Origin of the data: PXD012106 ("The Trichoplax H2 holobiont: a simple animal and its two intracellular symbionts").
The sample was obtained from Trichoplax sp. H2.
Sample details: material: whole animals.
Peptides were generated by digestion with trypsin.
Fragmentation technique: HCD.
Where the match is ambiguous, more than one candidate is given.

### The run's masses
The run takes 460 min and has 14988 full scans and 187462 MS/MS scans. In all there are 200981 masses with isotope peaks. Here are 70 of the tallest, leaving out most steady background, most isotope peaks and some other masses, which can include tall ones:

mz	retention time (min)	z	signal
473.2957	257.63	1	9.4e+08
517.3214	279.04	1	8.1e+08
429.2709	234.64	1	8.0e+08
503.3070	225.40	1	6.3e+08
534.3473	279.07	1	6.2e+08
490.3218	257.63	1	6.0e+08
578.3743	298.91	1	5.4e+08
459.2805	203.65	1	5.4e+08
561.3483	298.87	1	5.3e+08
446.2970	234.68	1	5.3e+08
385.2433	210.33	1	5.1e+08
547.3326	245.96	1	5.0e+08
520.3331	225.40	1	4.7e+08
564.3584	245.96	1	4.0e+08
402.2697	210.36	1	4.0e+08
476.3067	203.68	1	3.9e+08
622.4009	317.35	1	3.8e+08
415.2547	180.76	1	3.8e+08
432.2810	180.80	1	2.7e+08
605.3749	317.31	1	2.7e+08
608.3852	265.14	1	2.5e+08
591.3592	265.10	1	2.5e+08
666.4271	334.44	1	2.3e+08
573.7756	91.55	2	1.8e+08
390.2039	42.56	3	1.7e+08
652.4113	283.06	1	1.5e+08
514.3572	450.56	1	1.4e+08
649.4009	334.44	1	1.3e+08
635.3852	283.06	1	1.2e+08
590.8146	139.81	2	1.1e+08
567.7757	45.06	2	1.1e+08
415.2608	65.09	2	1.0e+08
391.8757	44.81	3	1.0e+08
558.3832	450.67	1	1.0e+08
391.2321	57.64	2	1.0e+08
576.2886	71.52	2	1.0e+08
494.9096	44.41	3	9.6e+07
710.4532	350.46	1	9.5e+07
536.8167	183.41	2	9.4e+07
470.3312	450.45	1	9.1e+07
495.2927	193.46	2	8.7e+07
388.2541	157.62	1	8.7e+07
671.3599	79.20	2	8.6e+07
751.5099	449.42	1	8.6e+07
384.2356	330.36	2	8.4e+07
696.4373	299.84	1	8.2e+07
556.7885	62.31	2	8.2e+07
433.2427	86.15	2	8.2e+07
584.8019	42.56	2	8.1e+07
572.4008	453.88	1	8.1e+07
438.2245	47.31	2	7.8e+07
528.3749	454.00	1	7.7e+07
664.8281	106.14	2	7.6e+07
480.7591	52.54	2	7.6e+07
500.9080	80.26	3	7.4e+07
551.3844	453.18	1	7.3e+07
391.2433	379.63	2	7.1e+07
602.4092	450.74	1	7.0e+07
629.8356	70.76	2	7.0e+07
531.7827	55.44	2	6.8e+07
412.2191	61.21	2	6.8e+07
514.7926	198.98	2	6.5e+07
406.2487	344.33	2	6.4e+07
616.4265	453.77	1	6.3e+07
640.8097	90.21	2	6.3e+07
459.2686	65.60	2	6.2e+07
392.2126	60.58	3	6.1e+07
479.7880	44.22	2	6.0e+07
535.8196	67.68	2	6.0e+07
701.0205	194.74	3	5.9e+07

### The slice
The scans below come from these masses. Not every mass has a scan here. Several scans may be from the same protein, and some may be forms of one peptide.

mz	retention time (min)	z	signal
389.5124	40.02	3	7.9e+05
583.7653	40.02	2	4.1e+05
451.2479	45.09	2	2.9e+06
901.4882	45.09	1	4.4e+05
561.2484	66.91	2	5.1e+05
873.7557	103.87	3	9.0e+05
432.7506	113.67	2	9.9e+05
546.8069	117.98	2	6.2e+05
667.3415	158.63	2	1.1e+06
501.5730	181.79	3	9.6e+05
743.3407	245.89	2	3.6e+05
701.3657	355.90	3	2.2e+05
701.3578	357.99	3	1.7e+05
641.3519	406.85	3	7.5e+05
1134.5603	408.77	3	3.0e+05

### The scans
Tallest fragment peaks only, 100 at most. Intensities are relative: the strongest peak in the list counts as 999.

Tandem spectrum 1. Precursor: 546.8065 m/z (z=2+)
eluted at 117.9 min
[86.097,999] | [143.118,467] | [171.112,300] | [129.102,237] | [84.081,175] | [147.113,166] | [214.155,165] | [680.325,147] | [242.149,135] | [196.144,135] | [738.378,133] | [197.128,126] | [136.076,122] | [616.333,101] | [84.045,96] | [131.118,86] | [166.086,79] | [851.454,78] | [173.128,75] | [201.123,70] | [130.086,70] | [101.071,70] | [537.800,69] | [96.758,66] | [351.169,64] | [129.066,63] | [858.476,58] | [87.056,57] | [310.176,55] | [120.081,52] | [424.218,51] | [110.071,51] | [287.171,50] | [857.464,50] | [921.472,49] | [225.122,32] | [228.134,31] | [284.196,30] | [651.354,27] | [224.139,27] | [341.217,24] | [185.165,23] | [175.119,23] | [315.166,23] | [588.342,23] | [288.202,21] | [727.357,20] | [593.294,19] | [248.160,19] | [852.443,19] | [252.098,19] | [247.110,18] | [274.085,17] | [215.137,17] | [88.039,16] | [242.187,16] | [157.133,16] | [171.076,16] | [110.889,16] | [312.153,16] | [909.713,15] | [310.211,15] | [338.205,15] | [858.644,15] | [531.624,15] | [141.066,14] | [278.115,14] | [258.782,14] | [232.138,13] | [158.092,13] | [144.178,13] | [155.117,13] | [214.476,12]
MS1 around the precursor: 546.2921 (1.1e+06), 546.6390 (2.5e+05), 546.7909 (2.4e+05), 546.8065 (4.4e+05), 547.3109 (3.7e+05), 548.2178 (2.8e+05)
Labelled peaks: 84.045 -> immonium Q-NH3 | 84.081 -> immonium K-NH3 | 86.097 -> immonium L/I | 87.056 -> immonium N | 101.071 -> a1 | 129.102 -> y1-H2O | 130.086 -> y1-NH3 | 136.076 -> immonium Y | 147.113 -> y1 | 173.128 -> int(IS-CO) | 201.123 -> int(IS) | 214.155 -> a2 | 224.139 -> b2-H2O | 225.122 -> b2-NH3 | 228.134 -> int(NL) | 242.149 -> b2 | 278.115 -> int(NY) | 310.176 -> y2 | 315.166 -> int(ISN) | 338.205 -> b3-NH3 | 424.218 -> y3 | 537.800 -> precursor-H2O++ | 738.378 -> y6 | 851.454 -> y7
Call: QIISNLNYK
Posterior probability: 99%
From: methylcrotonoyl-CoA carboxylase (TRIADDRAFT_37004, B3RHY6, Trichoplax adhaerens)
Probably co-isolated: AVLQSLEGM[+15.9949]K (2+), giving 171.112 -> b2 | 284.196 -> b3 | 351.169 -> y3 | 593.294 -> y5 | 680.325 -> y6 | 921.472 -> y8

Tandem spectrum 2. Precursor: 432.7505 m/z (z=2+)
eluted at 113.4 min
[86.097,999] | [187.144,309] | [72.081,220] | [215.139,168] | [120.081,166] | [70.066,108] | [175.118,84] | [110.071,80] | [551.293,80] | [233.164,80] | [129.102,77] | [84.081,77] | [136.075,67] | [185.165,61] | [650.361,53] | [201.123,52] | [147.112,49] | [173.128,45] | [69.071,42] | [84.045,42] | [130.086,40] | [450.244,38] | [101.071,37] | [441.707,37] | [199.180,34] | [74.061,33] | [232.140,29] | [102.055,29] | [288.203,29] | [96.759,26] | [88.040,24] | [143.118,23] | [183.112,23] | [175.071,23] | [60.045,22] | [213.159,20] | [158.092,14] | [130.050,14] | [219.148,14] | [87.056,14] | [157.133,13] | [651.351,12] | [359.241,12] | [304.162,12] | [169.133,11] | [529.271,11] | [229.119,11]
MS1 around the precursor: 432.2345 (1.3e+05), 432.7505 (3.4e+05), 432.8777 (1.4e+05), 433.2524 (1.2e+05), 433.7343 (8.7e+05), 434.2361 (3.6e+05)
Labelled peaks: 72.081 -> immonium V | 74.061 -> a1 | 86.097 -> immonium L/I | 120.081 -> immonium F | 158.092 -> y1-NH3 | 173.128 -> int(VT-CO) | 175.118 -> y1 | 183.112 -> int(VT-H2O) | 185.165 -> int(LV-CO) | 187.144 -> a2 | 201.123 -> int(VT) | 213.159 -> int(LV) | 215.139 -> b2 | 450.244 -> y4 | 551.293 -> y5 | 650.361 -> y6
Call: TLVTGFAR
Posterior probability: 99%
From: methylcrotonoyl-CoA carboxylase (TRIADDRAFT_37004, B3RHY6, Trichoplax adhaerens)

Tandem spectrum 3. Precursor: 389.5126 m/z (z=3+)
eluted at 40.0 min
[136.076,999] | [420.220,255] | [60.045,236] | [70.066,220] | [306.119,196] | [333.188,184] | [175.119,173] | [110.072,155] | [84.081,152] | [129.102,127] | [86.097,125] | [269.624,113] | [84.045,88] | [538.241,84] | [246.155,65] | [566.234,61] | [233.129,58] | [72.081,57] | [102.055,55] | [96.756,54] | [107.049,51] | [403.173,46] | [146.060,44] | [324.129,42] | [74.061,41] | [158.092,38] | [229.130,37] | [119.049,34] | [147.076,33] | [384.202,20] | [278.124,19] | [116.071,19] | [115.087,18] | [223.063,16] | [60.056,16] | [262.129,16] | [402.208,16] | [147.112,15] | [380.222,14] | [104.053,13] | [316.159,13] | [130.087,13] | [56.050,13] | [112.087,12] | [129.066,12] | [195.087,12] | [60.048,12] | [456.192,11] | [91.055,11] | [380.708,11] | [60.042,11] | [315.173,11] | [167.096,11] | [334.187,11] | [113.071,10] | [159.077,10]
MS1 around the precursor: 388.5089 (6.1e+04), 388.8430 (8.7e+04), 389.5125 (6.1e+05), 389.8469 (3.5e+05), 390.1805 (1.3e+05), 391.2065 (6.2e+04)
Labelled peaks: 60.045 -> immonium S | 70.066 -> immonium P | 84.045 -> immonium E-H2O | 102.055 -> a1 | 110.072 -> immonium H | 112.087 -> immonium R-NH3 | 136.076 -> immonium Y | 158.092 -> y1-NH3 | 159.077 -> a2 | 167.096 -> y3++ | 175.119 -> y1 | 195.087 -> int(GH) | 229.130 -> y2-NH3 | 246.155 -> y2 | 306.119 -> b3-H2O | 315.173 -> y3-H2O | 316.159 -> y3-NH3 | 324.129 -> b3 | 333.188 -> y3 | 402.208 -> y4-H2O | 403.173 -> b4-H2O | 420.220 -> y4 | 566.234 -> b5-H2O
Call: EGHPYYSSAR
Posterior probability: 99%
From: methylcrotonoyl-CoA carboxylase (TRIADDRAFT_37004, B3RHY6, Trichoplax adhaerens)

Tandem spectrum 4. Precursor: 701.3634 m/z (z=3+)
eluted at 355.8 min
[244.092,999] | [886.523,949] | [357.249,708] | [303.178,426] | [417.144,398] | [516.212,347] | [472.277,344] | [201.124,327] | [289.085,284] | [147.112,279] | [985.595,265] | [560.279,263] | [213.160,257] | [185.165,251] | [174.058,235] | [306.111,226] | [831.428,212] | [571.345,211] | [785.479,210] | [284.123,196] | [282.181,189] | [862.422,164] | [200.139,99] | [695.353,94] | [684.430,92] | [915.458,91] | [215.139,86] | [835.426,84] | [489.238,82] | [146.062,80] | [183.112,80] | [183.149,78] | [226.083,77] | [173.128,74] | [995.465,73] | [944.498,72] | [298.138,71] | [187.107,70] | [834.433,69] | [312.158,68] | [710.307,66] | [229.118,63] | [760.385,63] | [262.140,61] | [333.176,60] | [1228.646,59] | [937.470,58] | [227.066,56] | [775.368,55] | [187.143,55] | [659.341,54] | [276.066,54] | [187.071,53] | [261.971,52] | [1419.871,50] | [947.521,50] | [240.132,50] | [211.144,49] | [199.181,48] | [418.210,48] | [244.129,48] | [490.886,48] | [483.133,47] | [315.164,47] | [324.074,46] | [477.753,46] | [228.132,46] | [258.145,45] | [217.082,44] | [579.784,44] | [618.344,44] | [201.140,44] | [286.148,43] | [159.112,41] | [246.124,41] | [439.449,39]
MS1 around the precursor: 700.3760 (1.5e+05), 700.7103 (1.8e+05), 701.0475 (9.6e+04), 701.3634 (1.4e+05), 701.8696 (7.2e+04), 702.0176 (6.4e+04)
Labelled peaks: 173.128 -> a2 | 183.112 -> b2-H2O | 201.124 -> b2 | 282.181 -> b3-H2O | 286.148 -> y2-NH3 | 303.178 -> y2 | 418.210 -> y3 | 489.238 -> y4 | 560.279 -> y5 | 659.341 -> y6 | 695.353 -> precursor-NH3+++ | 760.385 -> y7 | 831.428 -> y8 | 944.498 -> y9 | 1228.646 -> y12
Call: ISVMGGEQAANVLATVAADQR isolated at M+1
Posterior probability: 98%
From: methylcrotonoyl-CoA carboxylase (TRIADDRAFT_37004, B3RHY6, Trichoplax adhaerens)

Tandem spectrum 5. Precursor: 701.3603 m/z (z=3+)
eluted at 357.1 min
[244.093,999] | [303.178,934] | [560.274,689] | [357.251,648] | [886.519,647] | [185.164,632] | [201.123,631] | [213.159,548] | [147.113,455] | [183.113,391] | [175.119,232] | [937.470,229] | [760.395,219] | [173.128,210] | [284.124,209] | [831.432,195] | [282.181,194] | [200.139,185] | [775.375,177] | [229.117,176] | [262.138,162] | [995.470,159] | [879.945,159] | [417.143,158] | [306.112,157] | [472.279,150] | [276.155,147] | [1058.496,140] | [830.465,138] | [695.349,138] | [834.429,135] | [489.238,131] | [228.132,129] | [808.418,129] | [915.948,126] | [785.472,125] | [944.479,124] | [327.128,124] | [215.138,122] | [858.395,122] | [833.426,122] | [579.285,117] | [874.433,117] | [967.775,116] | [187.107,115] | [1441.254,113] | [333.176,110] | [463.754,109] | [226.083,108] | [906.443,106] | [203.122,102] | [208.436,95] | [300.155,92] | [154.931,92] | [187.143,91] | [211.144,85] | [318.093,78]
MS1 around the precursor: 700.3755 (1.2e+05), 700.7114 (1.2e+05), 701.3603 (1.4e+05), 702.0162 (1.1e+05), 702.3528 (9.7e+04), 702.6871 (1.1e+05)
Labelled peaks: 173.128 -> a2 | 175.119 -> y1 | 183.113 -> b2-H2O | 201.123 -> b2 | 226.083 -> int(GGE-H2O) | 244.093 -> int(GGE) | 282.181 -> b3-H2O | 303.178 -> y2 | 463.754 -> y9-H2O++ | 489.238 -> y4 | 560.274 -> y5 | 695.349 -> precursor-NH3+++ | 760.395 -> y7 | 831.432 -> y8 | 1058.496 -> b11
Call: ISVMGGEQAANVLATVAADQR isolated at M+1
Posterior probability: 90%
From: methylcrotonoyl-CoA carboxylase (TRIADDRAFT_37004, B3RHY6, Trichoplax adhaerens)

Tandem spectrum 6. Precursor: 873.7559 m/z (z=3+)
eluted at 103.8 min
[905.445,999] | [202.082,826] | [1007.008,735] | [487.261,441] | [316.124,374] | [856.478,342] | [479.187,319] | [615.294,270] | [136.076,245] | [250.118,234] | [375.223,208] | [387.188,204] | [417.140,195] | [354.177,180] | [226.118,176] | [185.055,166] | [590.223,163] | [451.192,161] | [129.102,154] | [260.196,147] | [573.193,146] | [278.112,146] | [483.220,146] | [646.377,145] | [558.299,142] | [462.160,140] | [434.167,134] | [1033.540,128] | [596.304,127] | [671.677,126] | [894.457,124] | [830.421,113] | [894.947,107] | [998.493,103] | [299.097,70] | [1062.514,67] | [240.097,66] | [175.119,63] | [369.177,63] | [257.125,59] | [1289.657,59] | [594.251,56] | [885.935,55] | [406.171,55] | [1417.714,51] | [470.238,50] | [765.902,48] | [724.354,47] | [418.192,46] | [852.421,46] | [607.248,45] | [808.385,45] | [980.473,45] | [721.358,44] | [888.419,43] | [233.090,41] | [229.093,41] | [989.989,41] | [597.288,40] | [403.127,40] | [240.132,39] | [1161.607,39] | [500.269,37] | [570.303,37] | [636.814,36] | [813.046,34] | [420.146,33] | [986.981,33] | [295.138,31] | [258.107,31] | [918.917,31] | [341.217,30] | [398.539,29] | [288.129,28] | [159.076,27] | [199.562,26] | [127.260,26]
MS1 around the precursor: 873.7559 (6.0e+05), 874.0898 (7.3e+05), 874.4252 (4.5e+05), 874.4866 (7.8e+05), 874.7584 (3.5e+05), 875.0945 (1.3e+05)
Labelled peaks: 136.076 -> immonium Y | 175.119 -> y1 | 185.055 -> b2-NH3 | 202.082 -> b2 | 226.118 -> int(QP) | 229.093 -> int(NN) | 240.097 -> int(QE-H2O) | 250.118 -> int(NY-CO) | 257.125 -> int(QQ) | 258.107 -> int(QE) | 278.112 -> int(NY) | 288.129 -> a3 | 299.097 -> b3-NH3 | 316.124 -> b3 | 354.177 -> int(QPQ) | 406.171 -> int(NYQ) | 451.192 -> a4 | 462.160 -> b4-NH3 | 470.238 -> y4-NH3 | 479.187 -> b4 | 483.220 -> int(PQQE) | 487.261 -> y4 | 558.299 -> y5 | 590.223 -> b5-NH3 | 596.304 -> int(PQQEI) | 607.248 -> b5 | 636.814 -> y11-NH3++ | 721.358 -> y6 | 765.902 -> y13++ | 808.385 -> y7 | 830.421 -> y14++ | 885.935 -> y15-NH3++ | 888.419 -> y8-NH3 | 894.457 -> y15++ | 905.445 -> y8 | 998.493 -> y17-NH3++ | 1007.008 -> y17++ | 1033.540 -> y9 | 1161.607 -> y10 | 1289.657 -> y11 | 1417.714 -> y12
Call: SNNYQPQQEIQQQKPSYAPTNR
Posterior probability: 99%
From: Replication factor-A protein 1 N-terminal domain-containing protein (TRIADDRAFT_62772, B3SEU1, Trichoplax adhaerens)

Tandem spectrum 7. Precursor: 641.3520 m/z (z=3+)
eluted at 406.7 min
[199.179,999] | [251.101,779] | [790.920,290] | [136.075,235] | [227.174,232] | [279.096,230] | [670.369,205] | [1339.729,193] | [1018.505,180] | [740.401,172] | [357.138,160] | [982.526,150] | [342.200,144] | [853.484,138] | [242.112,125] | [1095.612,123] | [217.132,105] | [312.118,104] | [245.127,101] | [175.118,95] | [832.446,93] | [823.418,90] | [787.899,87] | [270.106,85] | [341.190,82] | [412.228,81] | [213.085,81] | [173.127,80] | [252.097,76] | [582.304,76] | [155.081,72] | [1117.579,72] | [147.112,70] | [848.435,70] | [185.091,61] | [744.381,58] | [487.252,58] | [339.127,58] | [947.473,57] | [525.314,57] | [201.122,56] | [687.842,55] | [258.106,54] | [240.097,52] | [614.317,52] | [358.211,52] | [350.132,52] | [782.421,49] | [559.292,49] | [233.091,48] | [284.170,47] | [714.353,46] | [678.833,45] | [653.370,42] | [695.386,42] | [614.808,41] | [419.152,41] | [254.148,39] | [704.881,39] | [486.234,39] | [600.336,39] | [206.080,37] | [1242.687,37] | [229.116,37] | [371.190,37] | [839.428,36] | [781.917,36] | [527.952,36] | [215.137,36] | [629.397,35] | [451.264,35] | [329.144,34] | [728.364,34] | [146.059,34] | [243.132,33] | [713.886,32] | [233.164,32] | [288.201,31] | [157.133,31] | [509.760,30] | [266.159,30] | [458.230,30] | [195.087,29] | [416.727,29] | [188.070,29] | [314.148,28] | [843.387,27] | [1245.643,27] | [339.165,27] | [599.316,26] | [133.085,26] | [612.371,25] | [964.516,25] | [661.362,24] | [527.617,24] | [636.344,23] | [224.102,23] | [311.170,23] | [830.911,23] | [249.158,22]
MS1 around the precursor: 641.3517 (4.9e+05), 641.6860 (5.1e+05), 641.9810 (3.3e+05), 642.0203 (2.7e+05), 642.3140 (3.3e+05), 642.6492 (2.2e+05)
Labelled peaks: 147.112 -> y1 | 155.081 -> int(PG) | 173.127 -> int(LS-CO) | 185.091 -> int(SP) | 195.087 -> int(GH) | 199.179 -> a2 | 201.122 -> int(LS) | 213.085 -> int(DP) | 215.137 -> int(LE-CO) | 217.132 -> int(PF-CO) | 224.102 -> int(PGS-H2O) | 227.174 -> b2 | 229.116 -> int(ID) | 242.112 -> int(PGS) | 243.132 -> int(LE) | 245.127 -> int(PF) | 266.159 -> y2-H2O | 270.106 -> int(DPG) | 284.170 -> y2 | 339.165 -> int(PGSP) | 341.190 -> y3 | 342.200 -> b3 | 357.138 -> int(DPGS) | 358.211 -> int(PFL) | 412.228 -> y4 | 486.234 -> int(PGSPF) | 487.252 -> int(PFLE) | 525.314 -> y5 | 527.617 -> y15+++ | 527.952 -> y15+++ iso1 | 599.316 -> int(PGSPFL) | 600.336 -> int(PFLEL) | 636.344 -> y6-NH3 | 653.370 -> y6 | 661.362 -> y12-H2O++ | 670.369 -> y12++ | 704.881 -> y13-H2O++ | 713.886 -> y13++ | 740.401 -> y7 | 781.917 -> y15-H2O++ | 782.421 -> y15-H2O++ iso1 | 790.920 -> y15++ | 839.428 -> y16-H2O++ | 848.435 -> y16++ | 853.484 -> y8 | 964.516 -> y9-H2O | 982.526 -> y9 | 1095.612 -> y10 | 1242.687 -> y11 | 1339.729 -> y12
Call: LIDPGSPFLELSQLAGHK
Posterior probability: 99%
From: methylcrotonoyl-CoA carboxylase (TRIADDRAFT_37004, B3RHY6, Trichoplax adhaerens)

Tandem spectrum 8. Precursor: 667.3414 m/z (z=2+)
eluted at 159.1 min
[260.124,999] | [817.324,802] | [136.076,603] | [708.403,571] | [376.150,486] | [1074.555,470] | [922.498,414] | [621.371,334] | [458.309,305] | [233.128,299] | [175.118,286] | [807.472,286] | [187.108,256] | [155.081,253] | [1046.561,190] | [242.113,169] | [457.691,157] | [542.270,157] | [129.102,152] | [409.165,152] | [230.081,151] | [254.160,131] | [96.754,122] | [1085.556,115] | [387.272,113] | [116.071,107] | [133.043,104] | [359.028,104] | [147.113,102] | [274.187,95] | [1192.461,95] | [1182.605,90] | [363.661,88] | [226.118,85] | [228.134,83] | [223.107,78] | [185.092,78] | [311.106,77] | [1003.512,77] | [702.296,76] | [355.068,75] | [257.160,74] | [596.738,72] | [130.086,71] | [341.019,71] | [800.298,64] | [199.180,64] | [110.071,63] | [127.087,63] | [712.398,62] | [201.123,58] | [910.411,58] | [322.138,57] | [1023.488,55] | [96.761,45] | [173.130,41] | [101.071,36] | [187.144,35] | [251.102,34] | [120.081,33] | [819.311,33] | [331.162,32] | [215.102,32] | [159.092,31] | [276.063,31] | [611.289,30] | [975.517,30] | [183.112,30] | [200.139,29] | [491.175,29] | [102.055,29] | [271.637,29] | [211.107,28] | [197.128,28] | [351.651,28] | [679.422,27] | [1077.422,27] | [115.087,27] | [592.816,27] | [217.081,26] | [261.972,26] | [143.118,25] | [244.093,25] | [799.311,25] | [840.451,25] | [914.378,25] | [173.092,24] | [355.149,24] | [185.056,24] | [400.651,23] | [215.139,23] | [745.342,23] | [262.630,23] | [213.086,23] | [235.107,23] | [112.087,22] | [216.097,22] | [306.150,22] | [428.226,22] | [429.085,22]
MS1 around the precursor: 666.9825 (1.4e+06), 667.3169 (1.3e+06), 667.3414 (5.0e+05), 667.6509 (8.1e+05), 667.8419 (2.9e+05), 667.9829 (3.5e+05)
Labelled peaks: 101.071 -> immonium Q | 112.087 -> immonium R-NH3 | 136.076 -> immonium Y | 199.180 -> a2 | 226.118 -> int(APG) | 242.113 -> y3-H2O | 260.124 -> y3 | 331.162 -> y4 | 712.398 -> b6 | 840.451 -> b7 | 975.517 -> a8 | 1003.512 -> b8 | 1046.561 -> a9 | 1074.555 -> b9
Call: LLDRVDQYAPGS
Posterior probability: 90%
From: Sperm-associated antigen 6 (TRIADDRAFT_50106, B3RQJ5, Trichoplax adhaerens)
Probably co-isolated: RPSSNC[+57.0215]DPYDVSYAIVR (3+), giving 175.118 -> y1 | 254.160 -> b2 | 274.187 -> y2 | 387.272 -> y3 | 428.226 -> b4 | 458.309 -> y4 | 542.270 -> b5 | 621.371 -> y5 | 702.296 -> b6 | 708.403 -> y6 | 807.472 -> y7 | 817.324 -> b7 | 914.378 -> b8 | 922.498 -> y8 | 1085.556 -> y9 | 1182.605 -> y10 | 1192.461 -> b10

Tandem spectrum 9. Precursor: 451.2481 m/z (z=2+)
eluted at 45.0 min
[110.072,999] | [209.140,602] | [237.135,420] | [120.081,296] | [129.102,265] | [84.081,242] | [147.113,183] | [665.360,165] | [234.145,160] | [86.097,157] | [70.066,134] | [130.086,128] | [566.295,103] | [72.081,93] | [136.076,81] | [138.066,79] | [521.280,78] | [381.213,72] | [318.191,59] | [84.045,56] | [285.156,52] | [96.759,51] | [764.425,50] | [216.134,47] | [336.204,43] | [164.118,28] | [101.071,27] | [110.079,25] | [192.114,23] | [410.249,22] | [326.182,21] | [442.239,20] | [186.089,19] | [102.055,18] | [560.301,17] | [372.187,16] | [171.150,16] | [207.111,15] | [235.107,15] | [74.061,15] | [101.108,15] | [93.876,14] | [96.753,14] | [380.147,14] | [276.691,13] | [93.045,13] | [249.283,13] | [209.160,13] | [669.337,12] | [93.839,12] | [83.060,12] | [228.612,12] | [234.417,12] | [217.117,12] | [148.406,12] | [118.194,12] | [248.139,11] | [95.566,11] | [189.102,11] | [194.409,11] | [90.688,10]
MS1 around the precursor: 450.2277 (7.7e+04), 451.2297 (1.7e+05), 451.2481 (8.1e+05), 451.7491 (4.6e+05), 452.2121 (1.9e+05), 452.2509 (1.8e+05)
Labelled peaks: 72.081 -> immonium V | 84.045 -> immonium Q-NH3 | 84.081 -> immonium K-NH3 | 101.071 -> immonium Q | 101.108 -> immonium K | 110.072 -> immonium H | 120.081 -> immonium F | 129.102 -> y1-H2O | 130.086 -> y1-NH3 | 147.113 -> y1 | 186.089 -> int(GQ) | 207.111 -> int(FS-CO) | 209.140 -> a2 | 216.134 -> y2-H2O | 217.117 -> y2-NH3 | 234.145 -> y2 | 235.107 -> int(FS) | 237.135 -> b2 | 285.156 -> int(VGQ) | 318.191 -> b3-H2O | 336.204 -> b3 | 381.213 -> y3 | 442.239 -> precursor-H2O++ | 521.280 -> b5 | 566.295 -> y5 | 665.360 -> y6 | 764.425 -> y7
Call: HVVGQFSK
Posterior probability: 99%
From: Sperm-associated antigen 6 (TRIADDRAFT_50106, B3RQJ5, Trichoplax adhaerens)

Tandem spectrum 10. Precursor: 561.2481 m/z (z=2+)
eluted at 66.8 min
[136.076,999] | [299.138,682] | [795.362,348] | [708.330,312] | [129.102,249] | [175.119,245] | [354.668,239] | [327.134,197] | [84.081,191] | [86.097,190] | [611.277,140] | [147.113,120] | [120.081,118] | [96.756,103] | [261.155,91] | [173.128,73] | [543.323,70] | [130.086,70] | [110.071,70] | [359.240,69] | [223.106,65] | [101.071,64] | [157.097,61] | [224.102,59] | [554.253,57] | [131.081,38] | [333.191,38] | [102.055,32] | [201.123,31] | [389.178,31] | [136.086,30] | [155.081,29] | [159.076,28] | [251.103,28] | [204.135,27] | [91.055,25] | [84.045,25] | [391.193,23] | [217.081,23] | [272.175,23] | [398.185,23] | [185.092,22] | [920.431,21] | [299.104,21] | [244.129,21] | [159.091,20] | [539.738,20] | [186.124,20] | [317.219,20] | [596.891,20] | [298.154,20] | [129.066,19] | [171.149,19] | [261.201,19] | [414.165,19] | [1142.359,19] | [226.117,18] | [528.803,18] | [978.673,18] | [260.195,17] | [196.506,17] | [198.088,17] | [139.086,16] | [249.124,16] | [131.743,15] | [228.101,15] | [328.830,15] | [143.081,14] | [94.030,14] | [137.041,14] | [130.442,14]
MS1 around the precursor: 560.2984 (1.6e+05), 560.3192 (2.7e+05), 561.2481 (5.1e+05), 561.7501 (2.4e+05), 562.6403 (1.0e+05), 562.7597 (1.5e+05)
Labelled peaks: 84.045 -> immonium E-H2O | 102.055 -> immonium E | 136.076 -> immonium Y | 155.081 -> int(PG) | 157.097 -> int(SP-CO) | 175.119 -> y1 | 185.092 -> int(SP) | 217.081 -> int(SE) | 223.106 -> int(YS-CO) | 251.103 -> int(YS) | 299.138 -> a2 | 327.134 -> b2 | 354.668 -> y6++ | 389.178 -> y7-H2O++ | 391.193 -> y3 | 398.185 -> y7++ | 414.165 -> b3 | 554.253 -> y4 | 611.277 -> y5 | 708.330 -> y6 | 795.362 -> y7
Call: YYSPGYSER
Posterior probability: 99%
From: Sperm-associated antigen 6 (TRIADDRAFT_50106, B3RQJ5, Trichoplax adhaerens)

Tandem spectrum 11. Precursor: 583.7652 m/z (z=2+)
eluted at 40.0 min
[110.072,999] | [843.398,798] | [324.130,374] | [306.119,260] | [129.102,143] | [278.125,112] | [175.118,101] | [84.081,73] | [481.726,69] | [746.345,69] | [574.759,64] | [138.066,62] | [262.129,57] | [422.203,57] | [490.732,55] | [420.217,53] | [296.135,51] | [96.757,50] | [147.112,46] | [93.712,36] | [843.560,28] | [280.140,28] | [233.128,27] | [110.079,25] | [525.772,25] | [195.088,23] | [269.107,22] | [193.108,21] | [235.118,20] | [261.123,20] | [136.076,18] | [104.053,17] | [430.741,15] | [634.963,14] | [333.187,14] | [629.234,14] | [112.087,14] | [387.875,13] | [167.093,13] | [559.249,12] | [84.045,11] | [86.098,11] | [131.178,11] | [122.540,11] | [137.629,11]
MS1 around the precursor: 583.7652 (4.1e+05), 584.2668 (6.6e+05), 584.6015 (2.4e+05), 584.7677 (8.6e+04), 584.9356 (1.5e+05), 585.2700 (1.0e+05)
Same neutral mass as scan 3, in a different charge state and at about the same time. Recurring here: that scan's b3, y1, y3 and y4.
Labelled peaks: 84.045 -> immonium E-H2O | 110.072 -> immonium H | 112.087 -> immonium R-NH3 | 136.076 -> immonium Y | 167.093 -> int(GH-CO) | 175.118 -> y1 | 195.088 -> int(GH) | 233.128 -> int(PY-CO) | 235.118 -> int(HP) | 261.123 -> int(PY) | 296.135 -> a3 | 306.119 -> b3-H2O | 324.130 -> b3 | 333.187 -> y3 | 420.217 -> y4 | 422.203 -> y7++ | 481.726 -> y8-H2O++ | 490.732 -> y8++ | 574.759 -> precursor-H2O++ | 746.345 -> y6 | 843.398 -> y7
Call: EGHPYYSSAR
Posterior probability: 99%
From: methylcrotonoyl-CoA carboxylase (TRIADDRAFT_37004, B3RHY6, Trichoplax adhaerens)

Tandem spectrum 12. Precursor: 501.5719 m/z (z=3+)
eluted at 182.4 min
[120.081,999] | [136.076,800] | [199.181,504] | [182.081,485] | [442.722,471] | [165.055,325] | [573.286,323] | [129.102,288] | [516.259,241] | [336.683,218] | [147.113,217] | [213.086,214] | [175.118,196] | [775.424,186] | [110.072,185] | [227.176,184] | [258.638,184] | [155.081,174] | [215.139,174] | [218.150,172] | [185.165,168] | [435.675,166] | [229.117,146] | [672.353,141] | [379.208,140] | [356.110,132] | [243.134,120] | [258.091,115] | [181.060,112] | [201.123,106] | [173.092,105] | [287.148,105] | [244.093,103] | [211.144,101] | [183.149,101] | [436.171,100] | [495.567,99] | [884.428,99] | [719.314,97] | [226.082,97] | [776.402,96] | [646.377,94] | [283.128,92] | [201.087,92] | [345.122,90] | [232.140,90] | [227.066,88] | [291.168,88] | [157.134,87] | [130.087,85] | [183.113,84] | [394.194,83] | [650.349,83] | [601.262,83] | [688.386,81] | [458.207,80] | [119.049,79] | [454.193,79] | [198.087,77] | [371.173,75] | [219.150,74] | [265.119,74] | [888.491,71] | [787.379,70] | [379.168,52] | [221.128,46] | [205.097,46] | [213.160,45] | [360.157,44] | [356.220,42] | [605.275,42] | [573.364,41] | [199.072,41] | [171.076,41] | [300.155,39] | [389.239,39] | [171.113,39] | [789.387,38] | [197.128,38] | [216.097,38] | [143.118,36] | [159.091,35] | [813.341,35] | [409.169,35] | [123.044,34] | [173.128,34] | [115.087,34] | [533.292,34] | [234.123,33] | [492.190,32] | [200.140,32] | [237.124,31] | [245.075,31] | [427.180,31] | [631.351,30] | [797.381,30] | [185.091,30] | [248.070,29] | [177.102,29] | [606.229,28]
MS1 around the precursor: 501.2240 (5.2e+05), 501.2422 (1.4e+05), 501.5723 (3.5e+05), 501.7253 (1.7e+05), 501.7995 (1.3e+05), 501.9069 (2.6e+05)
Labelled peaks: 110.072 -> immonium H | 120.081 -> immonium F | 175.118 -> y1 | 216.097 -> a2 | 226.082 -> b2-H2O | 227.066 -> b2-NH3 | 232.140 -> y2 | 244.093 -> b2 | 258.638 -> y4++ | 287.148 -> y5++ | 336.683 -> y6++ | 356.110 -> b3-NH3 | 360.157 -> int(FPD) | 379.208 -> y3 | 394.194 -> y7++ | 442.722 -> y8++ | 454.193 -> b4-H2O | 495.567 -> precursor-H2O+++ | 516.259 -> y4 | 573.286 -> y5 | 601.262 -> b5-H2O | 672.353 -> y6 | 787.379 -> y7 | 813.341 -> b7-H2O | 884.428 -> y8
Call: QDEVFPDVGHFGR
Posterior probability: 99%
From: methylcrotonoyl-CoA carboxylase (TRIADDRAFT_37004, B3RHY6, Trichoplax adhaerens)

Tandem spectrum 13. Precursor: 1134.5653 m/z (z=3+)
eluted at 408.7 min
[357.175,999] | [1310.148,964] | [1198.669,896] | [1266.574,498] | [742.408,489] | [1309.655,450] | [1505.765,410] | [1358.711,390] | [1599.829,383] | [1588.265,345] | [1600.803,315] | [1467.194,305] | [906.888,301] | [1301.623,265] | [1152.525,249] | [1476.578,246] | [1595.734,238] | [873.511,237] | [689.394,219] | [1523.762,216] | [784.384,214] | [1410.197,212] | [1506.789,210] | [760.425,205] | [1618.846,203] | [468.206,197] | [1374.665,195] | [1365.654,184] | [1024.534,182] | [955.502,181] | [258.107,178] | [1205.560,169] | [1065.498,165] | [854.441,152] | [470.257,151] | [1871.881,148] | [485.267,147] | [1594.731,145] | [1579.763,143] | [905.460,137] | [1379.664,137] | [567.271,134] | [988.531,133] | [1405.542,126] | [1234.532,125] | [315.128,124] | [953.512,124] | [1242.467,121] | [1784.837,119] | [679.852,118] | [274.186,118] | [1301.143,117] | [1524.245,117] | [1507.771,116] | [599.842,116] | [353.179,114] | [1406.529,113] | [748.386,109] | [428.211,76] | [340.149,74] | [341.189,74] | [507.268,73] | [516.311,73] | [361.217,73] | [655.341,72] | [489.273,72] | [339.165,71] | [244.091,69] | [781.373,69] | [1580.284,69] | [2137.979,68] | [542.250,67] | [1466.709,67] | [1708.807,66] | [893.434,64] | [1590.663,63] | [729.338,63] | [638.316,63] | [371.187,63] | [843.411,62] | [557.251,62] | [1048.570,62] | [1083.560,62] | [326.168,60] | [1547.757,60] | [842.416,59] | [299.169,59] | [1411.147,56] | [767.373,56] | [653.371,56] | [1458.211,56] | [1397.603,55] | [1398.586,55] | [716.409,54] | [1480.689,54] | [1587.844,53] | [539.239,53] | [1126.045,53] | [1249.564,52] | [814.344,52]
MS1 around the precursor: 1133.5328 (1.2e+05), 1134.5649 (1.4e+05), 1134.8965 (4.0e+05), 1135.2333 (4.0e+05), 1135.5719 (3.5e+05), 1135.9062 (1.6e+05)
Labelled peaks: 274.186 -> y2 | 299.169 -> int(INA) | 315.128 -> int(NAE) | 339.165 -> b3-H2O | 340.149 -> b3-NH3 | 357.175 -> b3 | 428.211 -> int(EINA) | 470.257 -> b4 | 516.311 -> y4 | 567.271 -> b5-NH3 | 638.316 -> b6-NH3 | 655.341 -> b6 | 742.408 -> y6 | 784.384 -> b7 | 905.460 -> y7 | 1065.498 -> y8 | 1152.525 -> y9 | 1249.564 -> y10-NH3 | 1266.574 -> y10 | 1301.143 -> y22-NH3++ | 1309.655 -> y22++ | 1310.148 -> y22++ iso1 | 1365.654 -> y23-NH3++ | 1379.664 -> y11 | 1458.211 -> y25-NH3++ | 1466.709 -> y25++ | 1480.689 -> y12 | 1594.731 -> y13 | 1595.734 -> y13 iso1
Call: VQEINAEPGTILHEYINTINSC[+57.0215]YPEEIVR
Posterior probability: 99%
From: Sperm-associated antigen 6 (TRIADDRAFT_50106, B3RQJ5, Trichoplax adhaerens)

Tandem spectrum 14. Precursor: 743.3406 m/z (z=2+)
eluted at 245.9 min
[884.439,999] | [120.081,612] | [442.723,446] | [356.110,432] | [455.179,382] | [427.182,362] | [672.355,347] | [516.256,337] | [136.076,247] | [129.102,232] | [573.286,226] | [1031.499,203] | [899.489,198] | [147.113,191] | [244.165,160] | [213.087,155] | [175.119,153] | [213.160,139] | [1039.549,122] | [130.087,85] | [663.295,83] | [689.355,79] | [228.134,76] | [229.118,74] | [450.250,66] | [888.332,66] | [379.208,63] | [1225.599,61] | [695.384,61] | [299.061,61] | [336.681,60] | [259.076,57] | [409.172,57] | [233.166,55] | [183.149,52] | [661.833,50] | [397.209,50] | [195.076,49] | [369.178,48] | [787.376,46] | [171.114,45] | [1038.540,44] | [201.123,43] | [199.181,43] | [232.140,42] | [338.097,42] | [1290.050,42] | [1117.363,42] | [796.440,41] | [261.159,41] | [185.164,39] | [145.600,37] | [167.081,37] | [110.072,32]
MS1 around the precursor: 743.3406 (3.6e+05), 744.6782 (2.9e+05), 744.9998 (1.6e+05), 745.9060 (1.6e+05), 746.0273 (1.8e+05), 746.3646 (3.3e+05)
Compared with scan 12, this peptide measures about 17.03 Da lighter. The peaks in common include that scan's y2, y3, y5, y6, y6++, y7, y8 and y8++.
Labelled peaks: 110.072 -> immonium H | 120.081 -> immonium F | 175.119 -> y1 | 201.123 -> int(EV-CO) | 213.087 -> int(PD) | 229.118 -> int(EV) | 232.140 -> y2 | 336.681 -> y6++ | 338.097 -> b3-H2O | 356.110 -> b3 | 369.178 -> int(PDVG) | 379.208 -> y3 | 427.182 -> a4 | 442.723 -> y8++ | 455.179 -> b4 | 516.256 -> y9++ | 573.286 -> y5 | 672.355 -> y6 | 787.376 -> y7 | 884.439 -> y8 | 1031.499 -> y9
Call: [-17.0265]-QDEVFPDVGHFGR
Posterior probability: 99%
From: methylcrotonoyl-CoA carboxylase (TRIADDRAFT_37004, B3RHY6, Trichoplax adhaerens)

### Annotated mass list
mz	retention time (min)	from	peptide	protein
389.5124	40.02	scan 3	EGHPYYSSAR	methylcrotonoyl-CoA carboxylase (B3RHY6)
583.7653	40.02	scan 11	EGHPYYSSAR	methylcrotonoyl-CoA carboxylase (B3RHY6)
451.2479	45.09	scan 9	HVVGQFSK	Sperm-associated antigen 6 (B3RQJ5)
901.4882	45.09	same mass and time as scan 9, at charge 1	HVVGQFSK	Sperm-associated antigen 6 (B3RQJ5)
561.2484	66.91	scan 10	YYSPGYSER	Sperm-associated antigen 6 (B3RQJ5)
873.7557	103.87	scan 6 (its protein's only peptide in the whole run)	SNNYQPQQEIQQQKPSYAPTNR	Replication factor-A protein 1 N-terminal domain-containing protein (B3SEU1) (rests on one peptide)
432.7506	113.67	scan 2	TLVTGFAR	methylcrotonoyl-CoA carboxylase (B3RHY6)
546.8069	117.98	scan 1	QIISNLNYK	methylcrotonoyl-CoA carboxylase (B3RHY6)
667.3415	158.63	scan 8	LLDRVDQYAPGS	Sperm-associated antigen 6 (B3RQJ5)
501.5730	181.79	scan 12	QDEVFPDVGHFGR	methylcrotonoyl-CoA carboxylase (B3RHY6)
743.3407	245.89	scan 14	[-17.0265]-QDEVFPDVGHFGR	methylcrotonoyl-CoA carboxylase (B3RHY6)
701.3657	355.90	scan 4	ISVMGGEQAANVLATVAADQR isolated at M+1	methylcrotonoyl-CoA carboxylase (B3RHY6)
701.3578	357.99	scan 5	ISVMGGEQAANVLATVAADQR isolated at M+1	methylcrotonoyl-CoA carboxylase (B3RHY6)
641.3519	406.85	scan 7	LIDPGSPFLELSQLAGHK	methylcrotonoyl-CoA carboxylase (B3RHY6)
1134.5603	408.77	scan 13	VQEINAEPGTILHEYINTINSC[+57.0215]YPEEIVR	Sperm-associated antigen 6 (B3RQJ5)

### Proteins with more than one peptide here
- Scans 1, 2, 3, 4, 5, 7, 11, 12 and 14: 6 peptides of methylcrotonoyl-CoA carboxylase (TRIADDRAFT_37004, B3RHY6, Trichoplax adhaerens). These scans cover residues 42-59, 133-145, 241-249, 306-313, 422-442 and 468-477 of its 515 residues.
- Scans 8, 9, 10 and 13: 4 peptides of Sperm-associated antigen 6 (TRIADDRAFT_50106, B3RQJ5, Trichoplax adhaerens). These scans cover residues 431-438 and 459-508 of its 508 residues.